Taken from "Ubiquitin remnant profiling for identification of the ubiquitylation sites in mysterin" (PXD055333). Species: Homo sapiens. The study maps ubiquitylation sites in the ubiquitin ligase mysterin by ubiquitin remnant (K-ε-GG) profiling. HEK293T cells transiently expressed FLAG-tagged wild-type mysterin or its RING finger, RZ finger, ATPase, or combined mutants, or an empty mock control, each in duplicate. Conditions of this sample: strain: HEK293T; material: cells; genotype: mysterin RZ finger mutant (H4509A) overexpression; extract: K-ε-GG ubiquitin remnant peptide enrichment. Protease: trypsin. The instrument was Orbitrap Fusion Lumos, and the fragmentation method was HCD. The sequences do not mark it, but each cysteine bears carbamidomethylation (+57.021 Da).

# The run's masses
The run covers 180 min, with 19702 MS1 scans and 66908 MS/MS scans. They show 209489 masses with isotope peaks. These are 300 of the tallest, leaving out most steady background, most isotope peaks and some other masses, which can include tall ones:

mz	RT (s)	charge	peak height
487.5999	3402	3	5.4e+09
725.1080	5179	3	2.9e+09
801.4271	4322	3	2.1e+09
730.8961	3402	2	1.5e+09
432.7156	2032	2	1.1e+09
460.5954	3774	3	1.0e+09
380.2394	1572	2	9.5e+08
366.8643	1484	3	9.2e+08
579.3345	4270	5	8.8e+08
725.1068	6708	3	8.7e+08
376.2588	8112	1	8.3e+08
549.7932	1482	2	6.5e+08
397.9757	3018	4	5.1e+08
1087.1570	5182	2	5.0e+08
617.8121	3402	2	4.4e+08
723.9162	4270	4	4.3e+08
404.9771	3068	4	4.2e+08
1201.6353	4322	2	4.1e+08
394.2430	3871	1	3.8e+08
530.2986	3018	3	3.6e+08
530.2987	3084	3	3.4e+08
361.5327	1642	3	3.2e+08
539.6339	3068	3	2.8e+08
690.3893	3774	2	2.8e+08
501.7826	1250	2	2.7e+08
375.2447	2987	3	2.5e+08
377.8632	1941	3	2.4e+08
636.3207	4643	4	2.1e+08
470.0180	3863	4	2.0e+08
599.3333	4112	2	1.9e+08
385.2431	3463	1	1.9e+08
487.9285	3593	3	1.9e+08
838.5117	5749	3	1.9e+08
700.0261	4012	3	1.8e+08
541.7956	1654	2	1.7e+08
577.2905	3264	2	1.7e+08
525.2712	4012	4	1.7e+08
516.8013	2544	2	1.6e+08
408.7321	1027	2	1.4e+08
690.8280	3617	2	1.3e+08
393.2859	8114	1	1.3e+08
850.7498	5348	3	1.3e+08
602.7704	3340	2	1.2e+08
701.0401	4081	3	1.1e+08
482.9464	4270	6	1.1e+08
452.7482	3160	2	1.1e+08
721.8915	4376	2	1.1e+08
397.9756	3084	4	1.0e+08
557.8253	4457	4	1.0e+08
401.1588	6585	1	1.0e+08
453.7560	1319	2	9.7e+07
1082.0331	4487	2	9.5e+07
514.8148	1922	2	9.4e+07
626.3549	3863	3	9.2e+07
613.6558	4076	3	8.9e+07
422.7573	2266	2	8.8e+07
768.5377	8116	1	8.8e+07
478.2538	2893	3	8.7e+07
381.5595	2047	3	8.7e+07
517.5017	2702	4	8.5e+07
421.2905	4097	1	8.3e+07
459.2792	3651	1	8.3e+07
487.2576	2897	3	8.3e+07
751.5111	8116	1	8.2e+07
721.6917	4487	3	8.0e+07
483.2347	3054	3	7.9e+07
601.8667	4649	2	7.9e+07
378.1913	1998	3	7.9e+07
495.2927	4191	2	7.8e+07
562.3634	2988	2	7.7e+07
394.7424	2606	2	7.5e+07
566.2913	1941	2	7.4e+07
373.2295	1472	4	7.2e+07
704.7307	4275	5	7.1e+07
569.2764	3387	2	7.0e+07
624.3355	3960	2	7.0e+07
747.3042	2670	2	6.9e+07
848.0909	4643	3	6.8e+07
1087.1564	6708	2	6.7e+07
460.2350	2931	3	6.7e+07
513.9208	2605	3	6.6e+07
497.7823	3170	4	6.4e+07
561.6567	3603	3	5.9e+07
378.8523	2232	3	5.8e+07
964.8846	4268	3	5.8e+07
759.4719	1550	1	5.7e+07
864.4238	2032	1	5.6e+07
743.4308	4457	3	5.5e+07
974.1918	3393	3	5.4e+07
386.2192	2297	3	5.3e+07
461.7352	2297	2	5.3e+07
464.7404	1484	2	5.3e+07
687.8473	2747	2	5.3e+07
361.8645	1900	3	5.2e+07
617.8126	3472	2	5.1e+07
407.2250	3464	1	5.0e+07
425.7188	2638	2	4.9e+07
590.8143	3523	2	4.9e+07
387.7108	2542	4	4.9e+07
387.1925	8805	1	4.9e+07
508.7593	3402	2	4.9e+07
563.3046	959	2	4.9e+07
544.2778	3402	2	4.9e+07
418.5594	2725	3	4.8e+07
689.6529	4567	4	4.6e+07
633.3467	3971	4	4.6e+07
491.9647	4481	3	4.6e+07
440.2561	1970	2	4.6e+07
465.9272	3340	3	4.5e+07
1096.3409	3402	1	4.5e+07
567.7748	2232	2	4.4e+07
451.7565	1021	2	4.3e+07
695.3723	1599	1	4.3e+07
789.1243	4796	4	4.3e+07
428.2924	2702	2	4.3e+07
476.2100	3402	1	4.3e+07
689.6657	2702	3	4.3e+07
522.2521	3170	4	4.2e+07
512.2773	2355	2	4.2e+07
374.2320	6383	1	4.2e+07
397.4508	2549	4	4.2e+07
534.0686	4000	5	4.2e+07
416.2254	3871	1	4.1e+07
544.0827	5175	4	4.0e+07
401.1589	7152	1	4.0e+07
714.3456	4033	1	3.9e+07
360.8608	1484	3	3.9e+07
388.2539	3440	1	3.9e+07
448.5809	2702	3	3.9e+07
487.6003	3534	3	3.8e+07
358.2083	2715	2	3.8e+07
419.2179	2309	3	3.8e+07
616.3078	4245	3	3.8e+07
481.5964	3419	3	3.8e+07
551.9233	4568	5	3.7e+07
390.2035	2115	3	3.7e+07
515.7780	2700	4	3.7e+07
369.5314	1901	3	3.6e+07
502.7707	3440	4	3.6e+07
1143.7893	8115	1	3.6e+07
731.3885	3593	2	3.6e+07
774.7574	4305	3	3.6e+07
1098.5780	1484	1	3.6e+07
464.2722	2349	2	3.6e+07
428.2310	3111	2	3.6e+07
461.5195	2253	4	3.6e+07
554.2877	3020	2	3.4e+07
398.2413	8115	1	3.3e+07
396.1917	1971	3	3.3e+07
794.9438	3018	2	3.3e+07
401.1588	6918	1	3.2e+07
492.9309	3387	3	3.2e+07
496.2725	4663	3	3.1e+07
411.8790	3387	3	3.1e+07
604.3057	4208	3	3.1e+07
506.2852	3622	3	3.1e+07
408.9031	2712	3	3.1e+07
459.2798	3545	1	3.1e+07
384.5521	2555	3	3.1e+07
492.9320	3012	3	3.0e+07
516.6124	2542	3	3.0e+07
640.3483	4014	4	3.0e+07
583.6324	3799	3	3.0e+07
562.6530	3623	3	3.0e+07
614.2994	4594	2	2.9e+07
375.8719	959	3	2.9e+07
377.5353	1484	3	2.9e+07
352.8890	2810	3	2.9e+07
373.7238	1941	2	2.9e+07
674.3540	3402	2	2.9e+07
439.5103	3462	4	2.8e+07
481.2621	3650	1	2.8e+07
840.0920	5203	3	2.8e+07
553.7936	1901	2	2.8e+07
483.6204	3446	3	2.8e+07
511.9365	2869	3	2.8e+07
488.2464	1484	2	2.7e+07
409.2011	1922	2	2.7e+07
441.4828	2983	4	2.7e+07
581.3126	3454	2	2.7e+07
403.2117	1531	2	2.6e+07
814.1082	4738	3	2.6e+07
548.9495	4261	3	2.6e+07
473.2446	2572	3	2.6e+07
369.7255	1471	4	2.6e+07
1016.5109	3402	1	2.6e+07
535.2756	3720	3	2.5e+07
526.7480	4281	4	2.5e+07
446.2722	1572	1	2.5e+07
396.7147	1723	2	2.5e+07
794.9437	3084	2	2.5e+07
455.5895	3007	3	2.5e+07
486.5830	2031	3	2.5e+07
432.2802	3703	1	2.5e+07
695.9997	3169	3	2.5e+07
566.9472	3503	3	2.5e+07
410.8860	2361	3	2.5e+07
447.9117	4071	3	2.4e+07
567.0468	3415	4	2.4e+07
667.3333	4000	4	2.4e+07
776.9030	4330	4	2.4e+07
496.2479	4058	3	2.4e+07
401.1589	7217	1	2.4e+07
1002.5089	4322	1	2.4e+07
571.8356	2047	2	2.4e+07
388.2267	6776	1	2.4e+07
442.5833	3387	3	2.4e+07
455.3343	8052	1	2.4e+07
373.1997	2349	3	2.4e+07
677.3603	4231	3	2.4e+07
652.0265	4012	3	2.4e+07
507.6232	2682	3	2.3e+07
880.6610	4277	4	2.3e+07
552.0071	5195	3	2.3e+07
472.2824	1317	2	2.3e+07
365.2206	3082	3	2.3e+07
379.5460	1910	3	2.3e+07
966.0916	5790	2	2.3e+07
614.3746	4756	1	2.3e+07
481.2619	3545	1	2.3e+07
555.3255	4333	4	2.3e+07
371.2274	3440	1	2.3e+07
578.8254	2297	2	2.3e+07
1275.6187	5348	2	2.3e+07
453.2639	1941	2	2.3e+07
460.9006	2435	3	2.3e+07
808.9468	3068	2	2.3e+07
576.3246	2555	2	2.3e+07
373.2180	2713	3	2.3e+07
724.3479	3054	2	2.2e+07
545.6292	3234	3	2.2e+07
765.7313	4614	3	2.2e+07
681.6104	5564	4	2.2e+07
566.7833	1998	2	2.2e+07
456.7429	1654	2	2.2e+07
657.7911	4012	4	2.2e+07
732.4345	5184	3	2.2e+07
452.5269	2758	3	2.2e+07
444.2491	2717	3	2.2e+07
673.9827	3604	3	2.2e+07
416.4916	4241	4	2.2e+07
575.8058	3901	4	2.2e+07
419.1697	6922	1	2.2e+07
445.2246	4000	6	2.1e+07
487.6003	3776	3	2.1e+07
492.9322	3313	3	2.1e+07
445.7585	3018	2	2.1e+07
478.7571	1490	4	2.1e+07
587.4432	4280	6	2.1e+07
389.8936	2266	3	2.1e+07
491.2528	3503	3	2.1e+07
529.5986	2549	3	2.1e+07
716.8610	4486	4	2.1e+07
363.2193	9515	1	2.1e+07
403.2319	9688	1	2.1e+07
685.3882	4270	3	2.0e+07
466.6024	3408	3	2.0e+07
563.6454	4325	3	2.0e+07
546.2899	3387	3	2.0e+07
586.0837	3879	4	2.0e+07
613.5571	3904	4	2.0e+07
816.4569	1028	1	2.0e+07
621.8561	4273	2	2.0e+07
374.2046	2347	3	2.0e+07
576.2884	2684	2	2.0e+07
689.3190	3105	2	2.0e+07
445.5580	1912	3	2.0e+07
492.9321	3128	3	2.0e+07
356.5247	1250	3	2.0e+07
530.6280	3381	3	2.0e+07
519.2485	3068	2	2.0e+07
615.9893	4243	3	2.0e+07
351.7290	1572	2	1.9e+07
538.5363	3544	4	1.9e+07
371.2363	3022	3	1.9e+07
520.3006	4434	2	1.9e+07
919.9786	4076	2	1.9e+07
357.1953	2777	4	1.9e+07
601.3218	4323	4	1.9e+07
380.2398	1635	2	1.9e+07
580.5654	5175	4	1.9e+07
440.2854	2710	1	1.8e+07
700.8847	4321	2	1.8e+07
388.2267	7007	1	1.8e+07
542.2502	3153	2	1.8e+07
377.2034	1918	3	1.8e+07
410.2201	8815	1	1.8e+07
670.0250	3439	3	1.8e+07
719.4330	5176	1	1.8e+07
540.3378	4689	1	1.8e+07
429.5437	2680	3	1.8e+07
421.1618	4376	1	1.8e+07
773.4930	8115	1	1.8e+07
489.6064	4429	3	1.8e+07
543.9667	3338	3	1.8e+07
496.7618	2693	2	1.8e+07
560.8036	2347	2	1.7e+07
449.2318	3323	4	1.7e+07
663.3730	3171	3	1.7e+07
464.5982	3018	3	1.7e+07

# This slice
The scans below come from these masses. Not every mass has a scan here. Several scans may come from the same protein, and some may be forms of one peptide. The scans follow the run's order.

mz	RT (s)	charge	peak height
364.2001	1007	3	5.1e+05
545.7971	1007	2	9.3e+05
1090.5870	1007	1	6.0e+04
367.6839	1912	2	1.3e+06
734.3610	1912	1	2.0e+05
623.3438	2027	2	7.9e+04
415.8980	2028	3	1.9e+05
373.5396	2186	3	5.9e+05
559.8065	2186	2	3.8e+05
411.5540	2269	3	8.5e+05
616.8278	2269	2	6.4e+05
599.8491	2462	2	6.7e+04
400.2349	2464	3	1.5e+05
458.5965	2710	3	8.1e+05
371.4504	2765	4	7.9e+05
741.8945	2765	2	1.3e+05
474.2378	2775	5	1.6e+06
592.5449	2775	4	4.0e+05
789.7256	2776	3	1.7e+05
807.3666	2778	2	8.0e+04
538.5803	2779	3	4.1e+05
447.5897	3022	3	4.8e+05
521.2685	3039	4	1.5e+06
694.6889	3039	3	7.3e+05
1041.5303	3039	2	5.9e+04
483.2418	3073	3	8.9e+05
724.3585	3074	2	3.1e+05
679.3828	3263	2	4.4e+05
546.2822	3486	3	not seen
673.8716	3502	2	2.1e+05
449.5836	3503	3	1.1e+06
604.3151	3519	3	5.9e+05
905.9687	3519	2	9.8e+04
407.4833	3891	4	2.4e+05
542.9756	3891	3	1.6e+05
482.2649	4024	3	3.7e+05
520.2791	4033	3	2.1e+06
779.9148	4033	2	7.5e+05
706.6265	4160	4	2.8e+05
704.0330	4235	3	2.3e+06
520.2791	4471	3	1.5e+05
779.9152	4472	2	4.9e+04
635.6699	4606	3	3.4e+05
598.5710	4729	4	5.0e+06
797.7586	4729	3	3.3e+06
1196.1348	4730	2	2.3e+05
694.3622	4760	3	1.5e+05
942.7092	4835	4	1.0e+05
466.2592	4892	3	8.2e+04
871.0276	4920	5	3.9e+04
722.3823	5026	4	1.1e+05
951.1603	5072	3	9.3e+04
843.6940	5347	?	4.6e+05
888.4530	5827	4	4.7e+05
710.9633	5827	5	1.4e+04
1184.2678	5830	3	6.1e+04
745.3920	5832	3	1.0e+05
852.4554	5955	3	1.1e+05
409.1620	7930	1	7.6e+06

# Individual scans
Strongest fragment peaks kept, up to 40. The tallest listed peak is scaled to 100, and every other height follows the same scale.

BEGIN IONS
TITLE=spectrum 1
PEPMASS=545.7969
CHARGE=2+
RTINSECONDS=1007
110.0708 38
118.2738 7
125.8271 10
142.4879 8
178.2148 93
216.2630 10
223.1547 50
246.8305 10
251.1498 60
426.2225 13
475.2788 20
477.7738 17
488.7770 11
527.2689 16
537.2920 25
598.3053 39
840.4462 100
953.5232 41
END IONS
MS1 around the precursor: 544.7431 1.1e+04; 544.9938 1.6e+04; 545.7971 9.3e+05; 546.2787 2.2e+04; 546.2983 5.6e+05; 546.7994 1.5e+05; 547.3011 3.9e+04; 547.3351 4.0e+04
Labelled peaks: 840.4462 (y7), 251.1498 (b2), 223.1547 (a2), 953.5232 (y8), 598.3053 (y6), 110.0708 (imm. H), 537.2920 (precursor-NH3^2+), 475.2788 (b3-H2O), 527.2689 (y5), 426.2225 (y4)
Suggested sequence: HLK(gg)ATHGGR
How sure: 0.99

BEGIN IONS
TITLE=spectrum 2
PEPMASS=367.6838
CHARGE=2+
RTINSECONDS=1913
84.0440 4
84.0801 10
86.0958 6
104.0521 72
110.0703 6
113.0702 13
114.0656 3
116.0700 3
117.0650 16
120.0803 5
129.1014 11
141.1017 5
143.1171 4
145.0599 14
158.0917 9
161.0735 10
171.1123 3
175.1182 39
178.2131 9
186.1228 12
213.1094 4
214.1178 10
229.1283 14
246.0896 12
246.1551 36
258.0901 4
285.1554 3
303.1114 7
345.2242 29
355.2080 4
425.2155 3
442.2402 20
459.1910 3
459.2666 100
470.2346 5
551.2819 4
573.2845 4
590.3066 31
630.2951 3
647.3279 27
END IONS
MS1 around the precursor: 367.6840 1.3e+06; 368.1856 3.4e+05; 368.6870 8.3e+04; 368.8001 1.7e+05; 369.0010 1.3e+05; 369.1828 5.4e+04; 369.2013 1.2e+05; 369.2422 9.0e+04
Labelled peaks: 459.2666 (y4), 104.0521 (imm. M), 175.1182 (y1), 246.1551 (y2), 590.3066 (y5), 345.2242 (y3), 647.3279 (y6), 442.2402 (y4-NH3), 117.0650 (a2), 229.1283 (y2-NH3), 145.0599 (b2), 246.0896 (MN internal), 186.1228 (NV-CO internal), 214.1178 (NV internal), 158.0917 (y1-NH3), 303.1114 (GMN internal), 258.0901 (b3-H2O), 143.1171 (VA-CO internal), 573.2845 (y5-NH3), 630.2951 (y6-NH3), 171.1123 (VA internal), 285.1554 (NVA internal)
Suggested sequence: SGMNVAR
How sure: 0.98

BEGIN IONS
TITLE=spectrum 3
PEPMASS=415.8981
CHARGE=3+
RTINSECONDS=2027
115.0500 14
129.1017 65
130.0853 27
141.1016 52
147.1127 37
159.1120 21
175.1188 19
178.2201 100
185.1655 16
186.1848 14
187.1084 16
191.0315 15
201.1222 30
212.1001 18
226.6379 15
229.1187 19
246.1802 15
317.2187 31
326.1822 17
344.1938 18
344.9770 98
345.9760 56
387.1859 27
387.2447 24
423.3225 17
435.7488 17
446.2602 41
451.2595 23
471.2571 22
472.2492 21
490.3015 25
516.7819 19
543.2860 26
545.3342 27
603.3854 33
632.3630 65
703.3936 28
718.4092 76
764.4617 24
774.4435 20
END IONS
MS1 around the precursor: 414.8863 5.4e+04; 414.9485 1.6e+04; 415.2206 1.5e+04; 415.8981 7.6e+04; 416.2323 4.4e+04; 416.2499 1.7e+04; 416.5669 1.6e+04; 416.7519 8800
Labelled peaks: 632.3630 (y6), 129.1017 (y1-H2O), 446.2602 (y4), 147.1127 (y1), 317.2187 (y3), 703.3936 (y7), 545.3342 (y5), 387.1859 (ASVE internal), 130.0853 (y1-NH3), 543.2860 (b4), 472.2492 (b3), 159.1120 (y3^2+), 774.4435 (y8), 344.1938 (b2), 326.1822 (b2-H2O), 246.1802 (y2)
Suggested sequence: K(gg)TQAASVEAVK
How sure: 0.99

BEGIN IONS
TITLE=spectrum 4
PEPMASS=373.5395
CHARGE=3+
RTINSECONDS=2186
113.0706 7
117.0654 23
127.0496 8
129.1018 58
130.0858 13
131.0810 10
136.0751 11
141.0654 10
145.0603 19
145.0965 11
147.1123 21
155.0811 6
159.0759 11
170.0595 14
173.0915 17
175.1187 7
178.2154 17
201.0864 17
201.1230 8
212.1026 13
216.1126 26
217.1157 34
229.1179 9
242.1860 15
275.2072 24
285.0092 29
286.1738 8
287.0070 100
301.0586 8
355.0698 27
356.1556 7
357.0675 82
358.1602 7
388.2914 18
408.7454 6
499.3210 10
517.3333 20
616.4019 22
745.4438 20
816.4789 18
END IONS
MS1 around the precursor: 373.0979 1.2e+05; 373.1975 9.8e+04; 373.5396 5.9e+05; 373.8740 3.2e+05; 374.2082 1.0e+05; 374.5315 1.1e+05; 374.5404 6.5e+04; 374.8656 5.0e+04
Labelled peaks: 129.1018 (y1-H2O), 275.2072 (y2), 117.0654 (a2), 616.4019 (y5), 147.1123 (y1), 517.3333 (y4), 745.4438 (y6), 145.0603 (b2), 816.4789 (y7), 388.2914 (y3), 130.0858 (y1-NH3), 499.3210 (y4-H2O), 127.0496 (b2-H2O), 356.1556 (b5-H2O), 358.1602 (EVE internal), 408.7454 (y7^2+)
Suggested sequence: GSGTAEVELKK
How sure: 0.99

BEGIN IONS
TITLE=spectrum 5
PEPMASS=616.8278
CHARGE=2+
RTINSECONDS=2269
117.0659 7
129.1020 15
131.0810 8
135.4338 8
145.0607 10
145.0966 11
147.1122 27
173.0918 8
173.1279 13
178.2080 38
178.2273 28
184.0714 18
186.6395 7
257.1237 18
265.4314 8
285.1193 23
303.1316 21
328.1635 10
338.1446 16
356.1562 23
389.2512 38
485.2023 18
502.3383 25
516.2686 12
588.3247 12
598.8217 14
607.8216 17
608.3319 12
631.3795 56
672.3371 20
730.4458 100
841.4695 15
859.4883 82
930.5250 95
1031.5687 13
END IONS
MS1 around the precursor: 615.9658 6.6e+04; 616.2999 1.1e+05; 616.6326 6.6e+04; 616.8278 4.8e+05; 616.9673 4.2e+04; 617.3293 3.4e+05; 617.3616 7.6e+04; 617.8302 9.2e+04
Compared with scan 4, the neutral mass is about 114.04 Da heavier. The peaks in common include scan 4's b2 and y1. Moved by the same mass: that scan's y2 to 389.2512, y3 to 502.3383, y4 to 631.3795, y5 to 730.4458, y6 to 859.4883.
Labelled peaks: 730.4458 (y5), 930.5250 (y7), 859.4883 (y6), 631.3795 (y4), 389.2512 (y2), 147.1122 (y1), 502.3383 (y3), 285.1193 (b4-H2O), 356.1562 (b5-H2O), 303.1316 (b4), 184.0714 (b3-H2O), 485.2023 (b6-H2O), 607.8216 (precursor-H2O^2+), 841.4695 (y6-H2O), 129.1020 (y1-H2O), 1031.5687 (y8), 588.3247 (y10^2+), 145.0966 (TA-CO internal), 145.0607 (b2), 173.0918 (TA internal), 117.0659 (a2)
Suggested sequence: GSGTAEVELK(gg)K
How sure: 0.98

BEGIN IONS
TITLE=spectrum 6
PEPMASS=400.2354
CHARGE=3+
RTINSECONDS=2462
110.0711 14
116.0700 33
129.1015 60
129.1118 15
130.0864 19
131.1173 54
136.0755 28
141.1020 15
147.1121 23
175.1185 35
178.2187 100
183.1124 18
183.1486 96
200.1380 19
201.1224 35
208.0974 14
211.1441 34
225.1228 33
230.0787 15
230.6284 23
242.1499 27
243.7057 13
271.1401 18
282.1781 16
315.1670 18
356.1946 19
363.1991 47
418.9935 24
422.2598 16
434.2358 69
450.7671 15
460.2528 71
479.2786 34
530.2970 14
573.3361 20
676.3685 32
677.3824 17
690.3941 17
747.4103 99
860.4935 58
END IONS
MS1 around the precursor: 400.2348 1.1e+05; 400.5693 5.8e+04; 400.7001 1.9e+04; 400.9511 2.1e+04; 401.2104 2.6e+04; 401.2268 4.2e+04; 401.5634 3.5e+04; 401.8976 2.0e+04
Labelled peaks: 747.4103 (y6), 434.2358 (y4), 860.4935 (y7), 363.1991 (y3), 175.1185 (y1), 479.2786 (y8^2+), 225.1228 (b2-NH3), 676.3685 (y5), 242.1499 (b2), 129.1118 (imm. R)
Suggested sequence: IQPLAK(gg)ATSR
How sure: 0.99

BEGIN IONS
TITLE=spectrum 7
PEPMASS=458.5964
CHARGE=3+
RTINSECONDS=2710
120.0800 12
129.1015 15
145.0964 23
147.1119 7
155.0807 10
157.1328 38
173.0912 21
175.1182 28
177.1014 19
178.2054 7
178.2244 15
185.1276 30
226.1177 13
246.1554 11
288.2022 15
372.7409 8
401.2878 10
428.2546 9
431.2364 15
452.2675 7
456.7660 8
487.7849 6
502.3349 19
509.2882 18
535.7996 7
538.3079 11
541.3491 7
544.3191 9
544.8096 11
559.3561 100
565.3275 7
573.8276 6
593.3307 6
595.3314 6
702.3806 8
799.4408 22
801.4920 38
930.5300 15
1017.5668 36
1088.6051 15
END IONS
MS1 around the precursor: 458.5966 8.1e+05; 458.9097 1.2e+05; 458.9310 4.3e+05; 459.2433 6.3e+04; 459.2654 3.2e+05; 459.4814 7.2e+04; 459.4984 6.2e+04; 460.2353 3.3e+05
Labelled peaks: 559.3561 (y5), 801.4920 (y6), 157.1328 (a2), 1017.5668 (y8), 185.1276 (b2), 175.1182 (y1), 145.0964 (AT-CO internal), 173.0912 (AT internal), 502.3349 (y4), 509.2882 (y8^2+), 1088.6051 (y9), 288.2022 (y2), 930.5300 (y7), 544.8096 (y9^2+), 401.2878 (y3), 155.0807 (AT-H2O internal), 456.7660 (y7-H2O^2+), 541.3491 (y5-H2O), 535.7996 (y9-H2O^2+), 595.3314 (y10^2+)
Suggested sequence: IATASEK(gg)GTLIR
How sure: 0.99

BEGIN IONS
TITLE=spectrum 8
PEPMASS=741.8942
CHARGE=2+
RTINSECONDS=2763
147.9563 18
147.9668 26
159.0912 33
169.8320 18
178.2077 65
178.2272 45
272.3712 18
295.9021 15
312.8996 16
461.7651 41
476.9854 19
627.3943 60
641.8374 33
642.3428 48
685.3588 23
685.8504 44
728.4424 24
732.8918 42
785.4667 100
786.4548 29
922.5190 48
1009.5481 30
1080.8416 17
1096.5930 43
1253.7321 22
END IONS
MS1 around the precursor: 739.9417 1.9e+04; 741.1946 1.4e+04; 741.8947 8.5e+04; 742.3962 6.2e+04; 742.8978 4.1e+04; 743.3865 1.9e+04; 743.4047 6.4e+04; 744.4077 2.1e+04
Labelled peaks: 785.4667 (y6), 627.3943 (y4), 642.3428 (y10^2+ 13C), 922.5190 (y7), 1096.5930 (y9), 732.8918 (precursor-H2O^2+), 461.7651 (y7^2+), 159.0912 (imm. W), 641.8374 (y10^2+), 1009.5481 (y8), 728.4424 (y5), 685.3588 (y11^2+)
Suggested sequence: LSWSSHGTPLK(gg)R
How sure: 0.99

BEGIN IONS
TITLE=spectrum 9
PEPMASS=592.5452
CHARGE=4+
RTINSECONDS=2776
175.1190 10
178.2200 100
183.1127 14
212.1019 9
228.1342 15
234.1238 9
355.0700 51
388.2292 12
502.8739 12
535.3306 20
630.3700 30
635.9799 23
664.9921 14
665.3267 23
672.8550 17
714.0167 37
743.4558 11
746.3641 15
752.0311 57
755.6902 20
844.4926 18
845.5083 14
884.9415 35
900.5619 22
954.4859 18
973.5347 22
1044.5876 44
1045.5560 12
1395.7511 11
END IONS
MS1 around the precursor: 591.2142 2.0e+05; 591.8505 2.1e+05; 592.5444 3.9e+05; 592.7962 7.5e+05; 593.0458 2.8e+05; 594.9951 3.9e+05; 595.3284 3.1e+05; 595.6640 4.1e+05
Labelled peaks: 752.0311 (y18^3+), 1044.5876 (y8), 714.0167 (y17^3+), 884.9415 (y14^2+), 630.3700 (y4), 635.9799 (y15^3+), 665.3267 (y16^3+ 13C), 973.5347 (y7), 844.4926 (y6), 672.8550 (y10^2+), 228.1342 (b2), 664.9921 (y16^3+), 388.2292 (y3), 743.4558 (y5), 175.1190 (y1)
Suggested sequence: LNFSHGTHEYHAETIK(gg)NVR
How sure: 0.99

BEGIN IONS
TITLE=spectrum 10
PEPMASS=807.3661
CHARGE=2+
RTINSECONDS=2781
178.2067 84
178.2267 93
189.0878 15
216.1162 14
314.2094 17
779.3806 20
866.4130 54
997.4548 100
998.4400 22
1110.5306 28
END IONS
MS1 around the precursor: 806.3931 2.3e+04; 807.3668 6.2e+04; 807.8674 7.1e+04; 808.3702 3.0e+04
Labelled peaks: 997.4548 (y8), 866.4130 (y7), 1110.5306 (y9), 779.3806 (y6), 189.0878 (a2)
Suggested sequence: SEGETIMSSSMGK(gg)R
How sure: 0.90

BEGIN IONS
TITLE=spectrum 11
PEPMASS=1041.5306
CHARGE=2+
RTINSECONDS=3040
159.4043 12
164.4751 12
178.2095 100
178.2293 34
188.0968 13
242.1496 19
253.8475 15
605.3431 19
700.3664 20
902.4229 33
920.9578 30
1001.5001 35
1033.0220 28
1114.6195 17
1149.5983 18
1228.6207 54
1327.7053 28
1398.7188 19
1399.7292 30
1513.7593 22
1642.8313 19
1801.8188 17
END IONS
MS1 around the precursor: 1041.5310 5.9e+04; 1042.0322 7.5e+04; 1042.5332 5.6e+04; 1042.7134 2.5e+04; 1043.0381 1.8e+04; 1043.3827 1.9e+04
Labelled peaks: 1228.6207 (y9), 1001.5001 (y7), 902.4229 (y6), 920.9578 (y15^2+), 1399.7292 (y11 13C), 1033.0220 (precursor-NH3^2+), 1327.7053 (y10), 1513.7593 (y12), 605.3431 (y4), 242.1496 (b2), 1398.7188 (y11)
Suggested sequence: LQAQQDAVNIVCHSK(gg)TR
How sure: 0.99

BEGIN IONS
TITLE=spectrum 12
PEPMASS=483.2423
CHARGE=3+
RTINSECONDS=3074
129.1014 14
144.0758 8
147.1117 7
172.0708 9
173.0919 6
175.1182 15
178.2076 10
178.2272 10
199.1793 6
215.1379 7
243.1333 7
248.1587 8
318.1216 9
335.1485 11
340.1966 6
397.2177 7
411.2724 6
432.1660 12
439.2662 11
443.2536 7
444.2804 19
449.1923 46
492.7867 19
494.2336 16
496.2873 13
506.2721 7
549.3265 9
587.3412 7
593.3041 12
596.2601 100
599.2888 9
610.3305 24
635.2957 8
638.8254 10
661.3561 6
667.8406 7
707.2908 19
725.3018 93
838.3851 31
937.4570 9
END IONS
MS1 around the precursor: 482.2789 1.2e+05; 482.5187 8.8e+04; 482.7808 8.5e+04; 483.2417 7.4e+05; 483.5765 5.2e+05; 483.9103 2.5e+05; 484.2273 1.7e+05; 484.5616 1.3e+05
Labelled peaks: 596.2601 (y4), 725.3018 (y5), 449.1923 (y3), 838.3851 (y6), 610.3305 (b5), 707.2908 (y5-H2O), 494.2336 (b4-NH3), 175.1182 (y1), 496.2873 (GPK(gg)V internal), 593.3041 (b5-NH3), 432.1660 (y3-NH3), 335.1485 (y2), 439.2662 (PK(gg)V internal), 638.8254 (y9^2+), 937.4570 (y7), 172.0708 (b2), 318.1216 (y2-NH3), 144.0758 (a2), 397.2177 (GPK(gg) internal), 243.1333 (LE internal), 215.1379 (LE-CO internal), 340.1966 (PK(gg) internal)
Suggested sequence: NGPK(gg)VLEFNCR
How sure: 0.99

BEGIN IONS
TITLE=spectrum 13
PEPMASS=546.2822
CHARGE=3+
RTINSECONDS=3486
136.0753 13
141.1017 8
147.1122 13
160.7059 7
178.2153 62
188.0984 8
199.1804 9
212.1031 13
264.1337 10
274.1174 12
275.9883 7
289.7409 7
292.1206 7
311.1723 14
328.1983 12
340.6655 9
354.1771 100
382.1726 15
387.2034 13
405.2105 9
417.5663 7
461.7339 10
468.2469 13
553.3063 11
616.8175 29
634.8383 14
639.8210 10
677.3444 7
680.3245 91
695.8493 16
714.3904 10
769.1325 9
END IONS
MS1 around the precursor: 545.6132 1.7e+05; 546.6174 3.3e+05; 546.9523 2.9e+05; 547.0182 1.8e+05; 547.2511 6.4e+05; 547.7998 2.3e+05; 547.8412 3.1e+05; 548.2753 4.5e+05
Labelled peaks: 680.3245 (y6), 616.8175 (y10^2+), 311.1723 (PNV internal), 136.0753 (imm. Y), 387.2034 (b3-H2O), 468.2469 (y4), 147.1122 (y1), 274.1174 (b2-H2O), 553.3063 (PNVK(gg) internal), 264.1337 (a2), 461.7339 (y7^2+), 405.2105 (b3), 340.6655 (y6^2+)
Suggested sequence: QYLPNVK(gg)PDSSFK
How sure: 0.90

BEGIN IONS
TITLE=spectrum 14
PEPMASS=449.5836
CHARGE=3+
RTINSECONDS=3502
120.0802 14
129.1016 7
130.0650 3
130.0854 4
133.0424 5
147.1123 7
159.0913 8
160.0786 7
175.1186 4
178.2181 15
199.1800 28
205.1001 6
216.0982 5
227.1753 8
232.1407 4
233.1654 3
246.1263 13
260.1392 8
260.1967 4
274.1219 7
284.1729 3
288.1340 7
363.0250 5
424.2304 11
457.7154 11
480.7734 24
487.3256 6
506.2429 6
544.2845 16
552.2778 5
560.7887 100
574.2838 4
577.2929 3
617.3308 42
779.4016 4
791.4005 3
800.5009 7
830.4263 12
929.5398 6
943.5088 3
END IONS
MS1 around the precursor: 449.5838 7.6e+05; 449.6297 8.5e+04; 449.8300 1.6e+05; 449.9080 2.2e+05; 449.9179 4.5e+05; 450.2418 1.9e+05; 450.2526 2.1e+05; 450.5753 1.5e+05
Labelled peaks: 560.7887 (y9^2+), 617.3308 (y10^2+), 199.1800 (a2), 480.7734 (y8^2+), 544.2845 (y5), 120.0802 (imm. F), 246.1263 (LC-CO internal), 830.4263 (y7-NH3), 424.2304 (y7^2+), 227.1753 (b2), 274.1219 (LC internal), 133.0424 (imm. C(cam)), 216.0982 (QS internal), 552.2778 (y9-NH3^2+), 175.1186 (y1), 232.1407 (y2), 577.2929 (CLFR internal), 943.5088 (y8-NH3)
Suggested sequence: ILCLFRPQSGR
How sure: 0.99

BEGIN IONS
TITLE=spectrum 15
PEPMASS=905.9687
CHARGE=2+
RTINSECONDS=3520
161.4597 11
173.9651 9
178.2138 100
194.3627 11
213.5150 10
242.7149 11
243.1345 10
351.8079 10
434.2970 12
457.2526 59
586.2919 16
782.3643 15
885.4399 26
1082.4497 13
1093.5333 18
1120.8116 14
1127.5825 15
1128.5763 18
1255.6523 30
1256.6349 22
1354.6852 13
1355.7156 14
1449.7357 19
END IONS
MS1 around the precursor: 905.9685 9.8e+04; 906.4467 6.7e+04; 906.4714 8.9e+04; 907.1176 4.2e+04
Labelled peaks: 457.2526 (y4), 1255.6523 (y10), 885.4399 (y8), 1128.5763 (y9 13C), 586.2919 (y5), 1127.5825 (y9), 1354.6852 (b11)
Suggested sequence: AELEIQK(gg)DALEPGQR
How sure: 0.90

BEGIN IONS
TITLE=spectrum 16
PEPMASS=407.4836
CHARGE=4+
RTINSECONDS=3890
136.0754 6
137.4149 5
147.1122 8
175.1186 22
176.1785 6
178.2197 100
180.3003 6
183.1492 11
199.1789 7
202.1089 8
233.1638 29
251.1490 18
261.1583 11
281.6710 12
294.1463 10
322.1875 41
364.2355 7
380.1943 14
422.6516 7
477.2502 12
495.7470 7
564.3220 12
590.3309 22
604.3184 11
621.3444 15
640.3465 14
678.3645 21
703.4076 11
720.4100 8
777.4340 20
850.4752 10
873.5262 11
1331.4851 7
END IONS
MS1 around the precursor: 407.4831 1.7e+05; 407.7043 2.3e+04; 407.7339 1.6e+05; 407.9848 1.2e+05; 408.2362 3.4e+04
Labelled peaks: 322.1875 (y2), 233.1638 (a2), 175.1186 (y1), 678.3645 (y4), 777.4340 (y5), 380.1943 (LHE internal), 640.3465 (b5), 564.3220 (y3), 261.1583 (b2), 850.4752 (b7), 364.2355 (LLH internal)
Suggested sequence: FLLHEPIVNK(gg)FR
How sure: 0.99

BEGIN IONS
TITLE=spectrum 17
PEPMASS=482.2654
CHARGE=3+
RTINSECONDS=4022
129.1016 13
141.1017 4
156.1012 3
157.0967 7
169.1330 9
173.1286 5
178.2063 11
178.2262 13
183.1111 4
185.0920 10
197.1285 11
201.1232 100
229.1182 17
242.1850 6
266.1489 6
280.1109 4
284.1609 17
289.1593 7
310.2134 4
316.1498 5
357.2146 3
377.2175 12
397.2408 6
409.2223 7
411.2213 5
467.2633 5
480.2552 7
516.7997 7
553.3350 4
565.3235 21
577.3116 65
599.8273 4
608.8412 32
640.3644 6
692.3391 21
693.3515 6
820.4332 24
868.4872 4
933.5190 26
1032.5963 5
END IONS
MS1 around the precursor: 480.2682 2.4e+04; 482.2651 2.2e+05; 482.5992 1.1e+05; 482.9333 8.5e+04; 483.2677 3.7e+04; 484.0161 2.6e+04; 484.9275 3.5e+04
Labelled peaks: 201.1232 (a2), 577.3116 (y5), 608.8412 (y11^2+), 933.5190 (y8), 820.4332 (y7), 692.3391 (y6), 565.3235 (y10^2+), 284.1609 (SPV internal), 229.1182 (b2), 377.2175 (y10^3+), 197.1285 (PV internal), 185.0920 (SP internal), 169.1330 (PV-CO internal), 289.1593 (y5^2+), 516.7997 (y9^2+), 157.0967 (SP-CO internal), 409.2223 (y3), 480.2552 (y4), 242.1850 (LK internal), 266.1489 (SPV-H2O internal), 1032.5963 (y9), 316.1498 (b3), 467.2633 (y8^2+), 310.2134 (PVL internal), 868.4872 (b8), 553.3350 (PVLKD internal), 357.2146 (LKD internal)
Suggested sequence: DISPVLKDPASFR
How sure: 0.99

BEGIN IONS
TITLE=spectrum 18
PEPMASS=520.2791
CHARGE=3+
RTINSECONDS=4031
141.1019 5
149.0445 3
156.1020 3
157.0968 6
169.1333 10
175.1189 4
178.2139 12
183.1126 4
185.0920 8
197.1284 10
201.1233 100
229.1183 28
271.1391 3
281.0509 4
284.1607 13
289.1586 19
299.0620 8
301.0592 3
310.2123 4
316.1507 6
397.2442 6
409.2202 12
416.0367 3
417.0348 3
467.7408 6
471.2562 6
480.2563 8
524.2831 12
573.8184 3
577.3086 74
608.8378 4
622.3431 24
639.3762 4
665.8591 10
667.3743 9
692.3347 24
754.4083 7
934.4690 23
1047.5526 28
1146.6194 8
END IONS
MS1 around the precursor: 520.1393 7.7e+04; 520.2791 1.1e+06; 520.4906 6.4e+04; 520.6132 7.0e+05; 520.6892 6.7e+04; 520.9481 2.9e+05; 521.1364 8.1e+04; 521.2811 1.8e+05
Compared with scan 17, this peptide measures about 114.04 Da heavier. Recurring here: scan 17's b2, b3, y3, y4, y5, y5^2+ and y6. Shifted by that mass, divided by the ion's charge: that scan's y7 to 934.4690, y8 to 1047.5526, y8^2+ to 524.2831, y9 to 1146.6194, y9^2+ to 573.8184.
Labelled peaks: 201.1233 (a2), 577.3086 (y5), 229.1183 (b2), 1047.5526 (y8), 622.3431 (y10^2+), 692.3347 (y6), 934.4690 (y7), 289.1586 (y5^2+), 284.1607 (SPV internal), 524.2831 (y8^2+), 409.2202 (y3), 665.8591 (y11^2+), 197.1284 (PV internal), 169.1333 (PV-CO internal), 667.3743 (PVLK(gg)D internal), 185.0920 (SP internal), 480.2563 (y4), 1146.6194 (y9), 467.7408 (y7^2+), 316.1507 (b3), 471.2562 (LK(gg)D internal), 157.0968 (SP-CO internal), 397.2442 (ISPV internal), 175.1189 (y1), 310.2123 (PVL internal), 573.8184 (y9^2+)
Suggested sequence: DISPVLK(gg)DPASFR
How sure: 0.99

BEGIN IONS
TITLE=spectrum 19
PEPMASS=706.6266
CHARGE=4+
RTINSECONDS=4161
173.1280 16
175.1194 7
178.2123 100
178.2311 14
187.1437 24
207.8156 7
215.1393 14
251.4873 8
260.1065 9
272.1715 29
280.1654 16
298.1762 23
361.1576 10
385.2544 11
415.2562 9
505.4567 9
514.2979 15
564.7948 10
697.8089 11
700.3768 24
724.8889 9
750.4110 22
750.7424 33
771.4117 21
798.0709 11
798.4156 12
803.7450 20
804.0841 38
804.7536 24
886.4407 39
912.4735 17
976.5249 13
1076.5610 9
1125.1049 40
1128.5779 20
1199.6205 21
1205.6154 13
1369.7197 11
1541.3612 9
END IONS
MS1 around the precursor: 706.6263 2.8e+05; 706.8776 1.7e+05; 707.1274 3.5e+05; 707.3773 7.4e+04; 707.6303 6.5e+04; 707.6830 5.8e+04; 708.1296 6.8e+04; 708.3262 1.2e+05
Labelled peaks: 1125.1049 (y19^2+), 886.4407 (y7), 804.0841 (y20^3+ 13C), 750.7424 (y19^3+ 13C), 272.1715 (y2), 700.3768 (y5), 187.1437 (a2), 298.1762 (b3-H2O), 750.4110 (y19^3+), 1199.6205 (y9), 771.4117 (y6), 1128.5779 (y8), 803.7450 (y20^3+), 912.4735 (y15^2+), 514.2979 (y4), 215.1393 (b2), 976.5249 (y16^2+), 1369.7197 (y11), 385.2544 (y3), 564.7948 (y8^2+), 1076.5610 (y18^2+), 260.1065 (VC internal), 415.2562 (b4), 175.1194 (y1)
Suggested sequence: LTTVCPTVKPQTQGLAK(gg)DAWEIPR
How sure: 0.99

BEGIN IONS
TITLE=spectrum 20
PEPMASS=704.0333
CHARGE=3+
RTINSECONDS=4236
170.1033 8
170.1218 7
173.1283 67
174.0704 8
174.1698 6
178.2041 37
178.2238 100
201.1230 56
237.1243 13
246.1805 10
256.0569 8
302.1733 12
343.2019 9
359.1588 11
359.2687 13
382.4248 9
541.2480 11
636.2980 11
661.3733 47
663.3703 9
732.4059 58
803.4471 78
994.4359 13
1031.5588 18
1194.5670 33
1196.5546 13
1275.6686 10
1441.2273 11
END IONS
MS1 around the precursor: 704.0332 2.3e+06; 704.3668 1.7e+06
Labelled peaks: 803.4471 (y8), 173.1283 (a2), 732.4059 (y7), 201.1230 (b2), 661.3733 (y6), 1194.5670 (b10), 1031.5588 (y10), 359.2687 (y3), 302.1733 (b3), 359.1588 (SGVD internal), 636.2980 (TYK(gg)E internal), 246.1805 (y2)
Suggested sequence: SLTYK(gg)ESGVDIAAGNMLVK
How sure: 0.99

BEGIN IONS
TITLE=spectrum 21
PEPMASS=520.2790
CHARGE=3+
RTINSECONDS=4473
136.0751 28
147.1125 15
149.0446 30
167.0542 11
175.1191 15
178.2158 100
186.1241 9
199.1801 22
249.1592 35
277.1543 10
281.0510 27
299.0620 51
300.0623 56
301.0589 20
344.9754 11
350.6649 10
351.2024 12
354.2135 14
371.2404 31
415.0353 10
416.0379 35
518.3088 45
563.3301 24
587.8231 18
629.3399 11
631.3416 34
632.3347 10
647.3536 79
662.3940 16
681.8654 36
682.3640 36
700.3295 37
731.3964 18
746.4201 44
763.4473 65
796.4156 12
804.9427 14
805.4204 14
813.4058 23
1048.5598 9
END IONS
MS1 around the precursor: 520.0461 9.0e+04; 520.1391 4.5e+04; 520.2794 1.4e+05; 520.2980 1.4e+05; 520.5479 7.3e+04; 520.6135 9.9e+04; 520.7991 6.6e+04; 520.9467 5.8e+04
Labelled peaks: 647.3536 (y5), 518.3088 (y4), 746.4201 (y6), 700.3295 (b5), 371.2404 (y3), 813.4058 (b6), 175.1191 (y1), 354.2135 (y3-NH3), 629.3399 (y5-H2O), 350.6649 (b5^2+), 186.1241 (y3^2+)
Suggested sequence: DK(gg)INDLVEFPVR
How sure: 0.99

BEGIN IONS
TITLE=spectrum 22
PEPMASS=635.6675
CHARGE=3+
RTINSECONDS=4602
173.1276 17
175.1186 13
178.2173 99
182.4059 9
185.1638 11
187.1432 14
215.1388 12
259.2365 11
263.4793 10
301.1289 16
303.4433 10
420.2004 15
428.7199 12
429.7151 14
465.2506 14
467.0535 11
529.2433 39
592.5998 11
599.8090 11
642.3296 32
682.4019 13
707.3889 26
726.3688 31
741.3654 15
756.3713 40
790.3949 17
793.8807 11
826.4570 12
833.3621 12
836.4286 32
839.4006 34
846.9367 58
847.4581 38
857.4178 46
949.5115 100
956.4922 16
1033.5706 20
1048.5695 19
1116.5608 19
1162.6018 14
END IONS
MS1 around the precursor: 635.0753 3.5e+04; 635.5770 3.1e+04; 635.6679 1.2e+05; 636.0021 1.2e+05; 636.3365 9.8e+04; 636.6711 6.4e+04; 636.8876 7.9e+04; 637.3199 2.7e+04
Labelled peaks: none made
Suggested sequence: unidentified

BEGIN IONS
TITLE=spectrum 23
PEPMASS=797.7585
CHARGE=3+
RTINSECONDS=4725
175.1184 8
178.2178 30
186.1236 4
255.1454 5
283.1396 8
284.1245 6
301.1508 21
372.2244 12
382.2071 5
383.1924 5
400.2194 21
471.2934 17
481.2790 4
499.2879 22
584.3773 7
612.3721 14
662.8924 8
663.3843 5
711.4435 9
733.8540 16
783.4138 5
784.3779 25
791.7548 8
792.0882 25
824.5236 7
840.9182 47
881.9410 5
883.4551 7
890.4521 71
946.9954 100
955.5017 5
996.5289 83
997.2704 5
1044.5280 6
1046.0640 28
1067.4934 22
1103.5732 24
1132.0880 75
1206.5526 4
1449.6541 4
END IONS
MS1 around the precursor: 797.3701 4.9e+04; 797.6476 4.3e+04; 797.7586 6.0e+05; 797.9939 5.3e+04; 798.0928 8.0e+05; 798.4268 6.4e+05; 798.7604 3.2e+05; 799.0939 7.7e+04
Labelled peaks: 946.9954 (y17^2+), 996.5289 (y18^2+), 1132.0880 (y21^2+), 890.4521 (y16^2+), 840.9182 (y15^2+), 1046.0640 (y19^2+), 792.0882 (precursor-NH3^3+), 784.3779 (y14^2+), 1103.5732 (y20^2+), 499.2879 (b5), 1067.4934 (y10), 400.2194 (b4), 301.1508 (b3), 471.2934 (a5), 733.8540 (y13^2+), 612.3721 (b6), 372.2244 (a4), 711.4435 (b7), 283.1396 (b3-H2O), 175.1184 (y1), 791.7548 (precursor-H2O^3+), 662.8924 (b12^2+), 824.5236 (b8), 584.3773 (a6), 284.1245 (b3-NH3), 383.1924 (b4-NH3), 382.2071 (b4-H2O), 881.9410 (y16-NH3^2+), 186.1236 (b2), 481.2790 (b5-H2O)
Suggested sequence: KGDVVIVLTGWRPGSGFTNTMR
How sure: 0.99

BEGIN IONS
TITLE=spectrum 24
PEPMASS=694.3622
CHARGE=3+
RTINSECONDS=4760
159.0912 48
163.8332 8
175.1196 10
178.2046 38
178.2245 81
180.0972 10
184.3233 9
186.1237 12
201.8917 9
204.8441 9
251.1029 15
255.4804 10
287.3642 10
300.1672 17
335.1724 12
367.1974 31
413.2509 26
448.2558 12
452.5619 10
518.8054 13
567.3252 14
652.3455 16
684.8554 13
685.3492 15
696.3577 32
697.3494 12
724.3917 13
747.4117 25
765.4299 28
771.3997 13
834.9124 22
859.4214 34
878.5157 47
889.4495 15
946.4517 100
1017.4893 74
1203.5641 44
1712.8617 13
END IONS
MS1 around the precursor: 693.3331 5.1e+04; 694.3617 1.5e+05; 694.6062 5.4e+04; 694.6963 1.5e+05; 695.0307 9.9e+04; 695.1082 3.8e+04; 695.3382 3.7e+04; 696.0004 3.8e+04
Labelled peaks: 946.4517 (y8), 1017.4893 (y9), 159.0912 (imm. W), 878.5157 (b8), 1203.5641 (y10), 859.4214 (y7), 696.3577 (y6), 367.1974 (y3), 765.4299 (b7), 413.2509 (b3), 747.4117 (b7-H2O), 834.9124 (y15^2+), 300.1672 (b2), 652.3455 (PGPTLW internal), 251.1029 (SY internal), 567.3252 (b5), 684.8554 (b12-NH3^2+), 186.1237 (y2-H2O)
Suggested sequence: GK(gg)LPGPTLWASYSLEYGK
How sure: 0.99

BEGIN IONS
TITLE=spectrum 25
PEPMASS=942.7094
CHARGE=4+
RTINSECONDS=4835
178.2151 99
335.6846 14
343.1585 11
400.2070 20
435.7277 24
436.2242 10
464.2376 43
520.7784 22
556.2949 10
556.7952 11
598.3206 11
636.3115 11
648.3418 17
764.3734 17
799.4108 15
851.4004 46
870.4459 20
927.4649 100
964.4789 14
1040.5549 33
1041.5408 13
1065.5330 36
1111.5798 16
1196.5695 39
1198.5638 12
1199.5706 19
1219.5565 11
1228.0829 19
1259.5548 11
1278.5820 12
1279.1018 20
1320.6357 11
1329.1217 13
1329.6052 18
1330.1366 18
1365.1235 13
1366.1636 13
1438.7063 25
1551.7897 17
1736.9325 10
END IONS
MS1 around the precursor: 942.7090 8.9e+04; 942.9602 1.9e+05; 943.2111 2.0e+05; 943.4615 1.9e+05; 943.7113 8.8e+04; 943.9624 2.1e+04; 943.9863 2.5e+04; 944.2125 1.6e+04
Labelled peaks: 927.4649 (b11), 851.4004 (y7), 464.2376 (b11^2+), 1196.5695 (y10), 1065.5330 (y9), 1040.5549 (b12), 1438.7063 (y11), 435.7277 (b10^2+), 520.7784 (b12^2+), 870.4459 (b10), 400.2070 (b9^2+), 1199.5706 (y20^2+), 1228.0829 (y21^2+), 648.3418 (b15-H2O^2+), 1551.7897 (y12), 764.3734 (y6), 1111.5798 (b13), 799.4108 (b9), 964.4789 (y8), 335.6846 (b8^2+), 1329.1217 (y23^2+), 1278.5820 (y22^2+), 1198.5638 (b35^3+), 343.1585 (AAEA internal), 636.3115 (y5), 556.7952 (b13^2+ 13C), 1219.5565 (y21-NH3^2+), 556.2949 (b13^2+)
Suggested sequence: RAAAASAAEAGIATTGTEDSDDALLK(gg)MTISQQEFGR
How sure: 0.99

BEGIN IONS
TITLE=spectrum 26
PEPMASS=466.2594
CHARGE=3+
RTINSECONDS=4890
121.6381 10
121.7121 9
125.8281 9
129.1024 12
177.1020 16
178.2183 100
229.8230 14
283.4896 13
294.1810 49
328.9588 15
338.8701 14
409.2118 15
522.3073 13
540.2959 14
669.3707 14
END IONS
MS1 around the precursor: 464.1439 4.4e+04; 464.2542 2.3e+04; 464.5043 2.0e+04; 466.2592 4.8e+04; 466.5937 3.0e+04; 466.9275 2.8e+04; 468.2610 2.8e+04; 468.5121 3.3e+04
Labelled peaks: 294.1810 (y2), 409.2118 (y3), 540.2959 (y8^2+), 669.3707 (y5), 129.1024 (y1-H2O)
Suggested sequence: LGFPAK(gg)FLDFK
How sure: 0.90

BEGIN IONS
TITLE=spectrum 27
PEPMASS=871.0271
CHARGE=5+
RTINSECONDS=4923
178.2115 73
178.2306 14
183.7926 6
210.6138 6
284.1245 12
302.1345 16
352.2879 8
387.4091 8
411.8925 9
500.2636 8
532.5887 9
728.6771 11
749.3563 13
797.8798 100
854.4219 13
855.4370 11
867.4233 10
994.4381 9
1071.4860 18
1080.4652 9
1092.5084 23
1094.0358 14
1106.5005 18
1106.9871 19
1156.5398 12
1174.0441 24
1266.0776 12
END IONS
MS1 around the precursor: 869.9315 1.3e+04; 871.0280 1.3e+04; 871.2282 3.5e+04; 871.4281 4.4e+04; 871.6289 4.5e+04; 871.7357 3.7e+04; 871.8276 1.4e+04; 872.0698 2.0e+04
Labelled peaks: none made
Suggested sequence: none found

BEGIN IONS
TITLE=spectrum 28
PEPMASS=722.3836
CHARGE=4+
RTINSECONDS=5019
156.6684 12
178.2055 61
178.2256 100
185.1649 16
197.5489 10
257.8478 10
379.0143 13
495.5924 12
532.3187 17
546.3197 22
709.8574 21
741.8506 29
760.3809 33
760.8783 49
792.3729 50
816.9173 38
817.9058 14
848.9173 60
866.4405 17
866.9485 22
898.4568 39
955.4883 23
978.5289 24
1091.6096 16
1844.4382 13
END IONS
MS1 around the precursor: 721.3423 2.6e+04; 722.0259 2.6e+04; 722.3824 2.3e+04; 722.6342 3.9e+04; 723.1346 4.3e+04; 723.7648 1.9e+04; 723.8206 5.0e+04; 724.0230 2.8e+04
Labelled peaks: 848.9173 (y15^2+), 792.3729 (y14^2+), 898.4568 (y16^2+), 816.9173 (y15-CH4SO^2+), 760.3809 (y21^3+), 741.8506 (y13^2+), 978.5289 (b9), 546.3197 (b10^2+), 1091.6096 (b10)
Suggested sequence: GFFKKGDVVIVLTGWRPGSGFTNTM(ox)R
How sure: 0.60

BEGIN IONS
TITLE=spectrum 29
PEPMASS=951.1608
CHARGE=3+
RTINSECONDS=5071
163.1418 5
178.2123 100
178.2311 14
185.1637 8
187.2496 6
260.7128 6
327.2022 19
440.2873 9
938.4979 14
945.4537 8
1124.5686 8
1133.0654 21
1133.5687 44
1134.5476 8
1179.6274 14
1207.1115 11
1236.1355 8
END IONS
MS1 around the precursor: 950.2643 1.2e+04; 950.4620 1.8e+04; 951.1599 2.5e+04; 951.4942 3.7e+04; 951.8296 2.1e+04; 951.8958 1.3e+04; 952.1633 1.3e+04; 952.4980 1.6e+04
Labelled peaks: 1133.5687 (y18^2+ 13C), 1133.0654 (y18^2+), 327.2022 (b3), 1179.6274 (y10), 938.4979 (y8), 440.2873 (b4), 1124.5686 (y18-NH3^2+), 185.1637 (a2)
Suggested sequence: IVNLFPQCTK(gg)DEIQIYQSNLSVK
How sure: 0.60

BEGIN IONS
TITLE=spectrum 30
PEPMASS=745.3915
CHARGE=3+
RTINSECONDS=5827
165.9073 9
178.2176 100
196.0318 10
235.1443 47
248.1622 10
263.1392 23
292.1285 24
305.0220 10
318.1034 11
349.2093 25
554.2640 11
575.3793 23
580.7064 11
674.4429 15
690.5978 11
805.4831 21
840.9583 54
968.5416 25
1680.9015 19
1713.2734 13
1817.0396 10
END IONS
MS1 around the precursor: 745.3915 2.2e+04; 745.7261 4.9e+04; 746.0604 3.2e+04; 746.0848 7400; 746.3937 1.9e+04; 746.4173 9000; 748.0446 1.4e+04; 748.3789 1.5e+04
Labelled peaks: 840.9583 (y13^2+), 235.1443 (a2), 349.2093 (y3), 968.5416 (y8), 292.1285 (YQ internal), 263.1392 (b2), 575.3793 (y5), 805.4831 (y7), 1680.9015 (y13), 674.4429 (y6), 554.2640 (b4), 248.1622 (y2)
Suggested sequence: YVYQPMEK(gg)LYMVLITTK
How sure: 0.99

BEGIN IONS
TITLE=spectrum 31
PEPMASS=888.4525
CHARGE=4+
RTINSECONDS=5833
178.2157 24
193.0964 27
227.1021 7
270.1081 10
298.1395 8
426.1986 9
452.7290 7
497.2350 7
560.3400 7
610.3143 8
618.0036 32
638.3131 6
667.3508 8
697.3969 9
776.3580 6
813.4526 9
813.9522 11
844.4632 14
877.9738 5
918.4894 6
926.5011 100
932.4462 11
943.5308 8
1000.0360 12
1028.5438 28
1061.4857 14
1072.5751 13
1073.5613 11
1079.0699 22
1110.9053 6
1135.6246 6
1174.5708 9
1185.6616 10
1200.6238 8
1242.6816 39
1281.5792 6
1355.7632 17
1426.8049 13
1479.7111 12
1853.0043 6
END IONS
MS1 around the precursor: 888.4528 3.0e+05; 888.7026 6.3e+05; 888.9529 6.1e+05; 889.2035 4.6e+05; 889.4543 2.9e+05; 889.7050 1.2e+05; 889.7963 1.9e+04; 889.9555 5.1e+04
Labelled peaks: 926.5011 (y18^2+), 1242.6816 (y12), 618.0036 (y18^3+), 1028.5438 (y20^2+), 193.0964 (a2), 1079.0699 (y21^2+), 1355.7632 (y13), 844.4632 (y8), 1072.5751 (y10), 1426.8049 (y14), 1000.0360 (y19^2+), 813.9522 (y16^2+ 13C), 1185.6616 (y11), 270.1081 (PGD internal), 1174.5708 (b22-H2O^2+), 697.3969 (y7), 813.4526 (y16^2+), 426.1986 (PEAQ internal), 298.1395 (PEA internal), 943.5308 (y9), 227.1021 (PE internal), 497.2350 (PEAQA internal), 560.3400 (y6), 1281.5792 (b11), 1110.9053 (y31^3+), 776.3580 (PGDYTK(gg) internal), 877.9738 (y17^2+)
Suggested sequence: GYPGDYTK(gg)GVEITGFPEAQALGLEVFHAGTALK
How sure: 0.99

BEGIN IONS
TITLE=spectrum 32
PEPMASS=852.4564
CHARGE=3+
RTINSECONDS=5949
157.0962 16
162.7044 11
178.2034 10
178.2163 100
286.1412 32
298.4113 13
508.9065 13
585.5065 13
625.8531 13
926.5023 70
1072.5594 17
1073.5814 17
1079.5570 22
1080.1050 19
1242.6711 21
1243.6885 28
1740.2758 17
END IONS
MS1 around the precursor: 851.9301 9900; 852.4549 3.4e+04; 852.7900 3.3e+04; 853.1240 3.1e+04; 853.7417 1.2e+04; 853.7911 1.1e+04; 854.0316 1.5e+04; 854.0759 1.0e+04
Relative to scan 31, this peptide measures about 995.43 Da lighter. Recurring here: that scan's y10, y12 and y18^2+. Shifted by that mass: scan 31's b11 to 286.1412 (b3 here).
Labelled peaks: 926.5023 (y18^2+), 286.1412 (b3), 1242.6711 (y12), 1072.5594 (y10), 157.0962 (b2)
Suggested sequence: GVEITGFPEAQALGLEVFHAGTALK
How sure: 0.60

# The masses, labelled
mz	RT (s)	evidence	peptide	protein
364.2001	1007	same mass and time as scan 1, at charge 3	HLK(gg)ATHGGR	APRT
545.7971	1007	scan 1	HLK(gg)ATHGGR	APRT
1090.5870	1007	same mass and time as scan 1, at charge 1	HLK(gg)ATHGGR	APRT
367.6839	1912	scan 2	SGMNVAR	PKM
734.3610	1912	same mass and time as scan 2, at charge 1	SGMNVAR	PKM
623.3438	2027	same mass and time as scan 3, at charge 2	K(gg)TQAASVEAVK	POLD2
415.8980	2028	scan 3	K(gg)TQAASVEAVK	POLD2
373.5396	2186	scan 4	GSGTAEVELKK	PKM
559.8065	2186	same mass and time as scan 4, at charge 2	GSGTAEVELKK	PKM
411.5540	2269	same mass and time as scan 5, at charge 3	GSGTAEVELK(gg)K	PKM
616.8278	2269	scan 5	GSGTAEVELK(gg)K	PKM
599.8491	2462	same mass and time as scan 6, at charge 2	IQPLAK(gg)ATSR	GART
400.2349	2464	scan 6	IQPLAK(gg)ATSR	GART
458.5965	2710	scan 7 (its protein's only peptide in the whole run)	IATASEK(gg)GTLIR	WDR45B (rests on one peptide)
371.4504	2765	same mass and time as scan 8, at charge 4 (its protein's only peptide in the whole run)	LSWSSHGTPLK(gg)R	USP30 (rests on one peptide)
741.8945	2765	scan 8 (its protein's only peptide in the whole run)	LSWSSHGTPLK(gg)R	USP30 (rests on one peptide)
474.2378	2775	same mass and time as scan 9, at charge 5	LNFSHGTHEYHAETIK(gg)NVR	PKM
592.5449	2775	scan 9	LNFSHGTHEYHAETIK(gg)NVR	PKM
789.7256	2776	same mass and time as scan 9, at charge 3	LNFSHGTHEYHAETIK(gg)NVR	PKM
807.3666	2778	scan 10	SEGETIMSSSMGK(gg)R	ARCN1
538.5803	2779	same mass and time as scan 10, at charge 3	SEGETIMSSSMGK(gg)R	ARCN1
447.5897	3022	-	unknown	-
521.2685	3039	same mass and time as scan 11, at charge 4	LQAQQDAVNIVCHSK(gg)TR	PSMD4
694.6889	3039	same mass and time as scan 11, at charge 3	LQAQQDAVNIVCHSK(gg)TR	PSMD4
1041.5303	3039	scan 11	LQAQQDAVNIVCHSK(gg)TR	PSMD4
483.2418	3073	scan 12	NGPK(gg)VLEFNCR	GART
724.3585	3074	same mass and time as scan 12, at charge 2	NGPK(gg)VLEFNCR	GART
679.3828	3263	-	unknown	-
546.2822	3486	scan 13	QYLPNVK(gg)PDSSFK	EMC1
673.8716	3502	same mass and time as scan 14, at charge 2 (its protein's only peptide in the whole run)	ILCLFRPQSGR	DNPH1 (rests on one peptide)
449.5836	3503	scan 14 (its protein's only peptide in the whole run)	ILCLFRPQSGR	DNPH1 (rests on one peptide)
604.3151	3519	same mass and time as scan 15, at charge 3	AELEIQK(gg)DALEPGQR	APRT
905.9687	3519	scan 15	AELEIQK(gg)DALEPGQR	APRT
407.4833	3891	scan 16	FLLHEPIVNK(gg)FR	PES1
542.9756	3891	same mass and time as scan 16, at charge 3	FLLHEPIVNK(gg)FR	PES1
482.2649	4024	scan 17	DISPVLKDPASFR	APRT
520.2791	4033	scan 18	DISPVLK(gg)DPASFR	APRT
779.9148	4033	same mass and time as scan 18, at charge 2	DISPVLK(gg)DPASFR	APRT
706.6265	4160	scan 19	LTTVCPTVKPQTQGLAK(gg)DAWEIPR	YES1
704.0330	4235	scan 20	SLTYK(gg)ESGVDIAAGNMLVK	GART
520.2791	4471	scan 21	DK(gg)INDLVEFPVR	USP19
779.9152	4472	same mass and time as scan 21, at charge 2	DK(gg)INDLVEFPVR	USP19
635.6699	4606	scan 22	unknown	-
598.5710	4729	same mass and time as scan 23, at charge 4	KGDVVIVLTGWRPGSGFTNTMR	PKM
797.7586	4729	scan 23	KGDVVIVLTGWRPGSGFTNTMR	PKM
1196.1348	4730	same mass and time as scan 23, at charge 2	KGDVVIVLTGWRPGSGFTNTMR	PKM
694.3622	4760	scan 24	GK(gg)LPGPTLWASYSLEYGK	APRT
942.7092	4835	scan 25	RAAAASAAEAGIATTGTEDSDDALLK(gg)MTISQQEFGR	PSMD4
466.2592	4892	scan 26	LGFPAK(gg)FLDFK	TBP
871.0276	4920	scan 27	unknown	-
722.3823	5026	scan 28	GFFKKGDVVIVLTGWRPGSGFTNTM(ox)R (uncertain)	PKM, if the peptide is right
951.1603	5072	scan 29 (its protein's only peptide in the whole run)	IVNLFPQCTK(gg)DEIQIYQSNLSVK (uncertain)	SCRN3, if the peptide is right (rests on one peptide)
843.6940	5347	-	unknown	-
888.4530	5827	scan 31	GYPGDYTK(gg)GVEITGFPEAQALGLEVFHAGTALK	GART
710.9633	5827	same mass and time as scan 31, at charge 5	GYPGDYTK(gg)GVEITGFPEAQALGLEVFHAGTALK	GART
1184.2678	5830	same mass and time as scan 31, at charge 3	GYPGDYTK(gg)GVEITGFPEAQALGLEVFHAGTALK	GART
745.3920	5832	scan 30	YVYQPMEK(gg)LYMVLITTK	ARCN1
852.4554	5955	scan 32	GVEITGFPEAQALGLEVFHAGTALK (uncertain)	GART, if the peptide is right
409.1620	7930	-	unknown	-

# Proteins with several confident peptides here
- Scans 1, 15, 17, 18 and 24: 4 peptides of Adenine phosphoribosyltransferase (APRT, P07741). These scans cover residues 28-40, 49-57 and 90-122 of its 180 residues.
- Scans 2, 4, 5, 9 and 23: 4 peptides of Pyruvate kinase PKM (PKM, P14618). These scans cover residues 67-92, 126-136 and 505-526 of its 531 residues. Scan 28 may belong here too.
- Scans 6, 12, 20 and 31: 4 peptides of Trifunctional purine biosynthetic protein adenosine-3 (GART, P22102). These scans cover residues 282-292, 343-375, 434-452 and 454-463 of its 1010 residues. Scan 32 may belong here too.
- Scans 10 and 30: 2 peptides of Coatomer subunit delta (ARCN1, P48444). These scans cover residues 56-72 and 244-257 of its 511 residues.
- Scans 11 and 25: 2 peptides of 26S proteasome non-ATPase regulatory subunit 4 (PSMD4, P55036). These scans cover residues 26-42 and 237-272 of its 377 residues.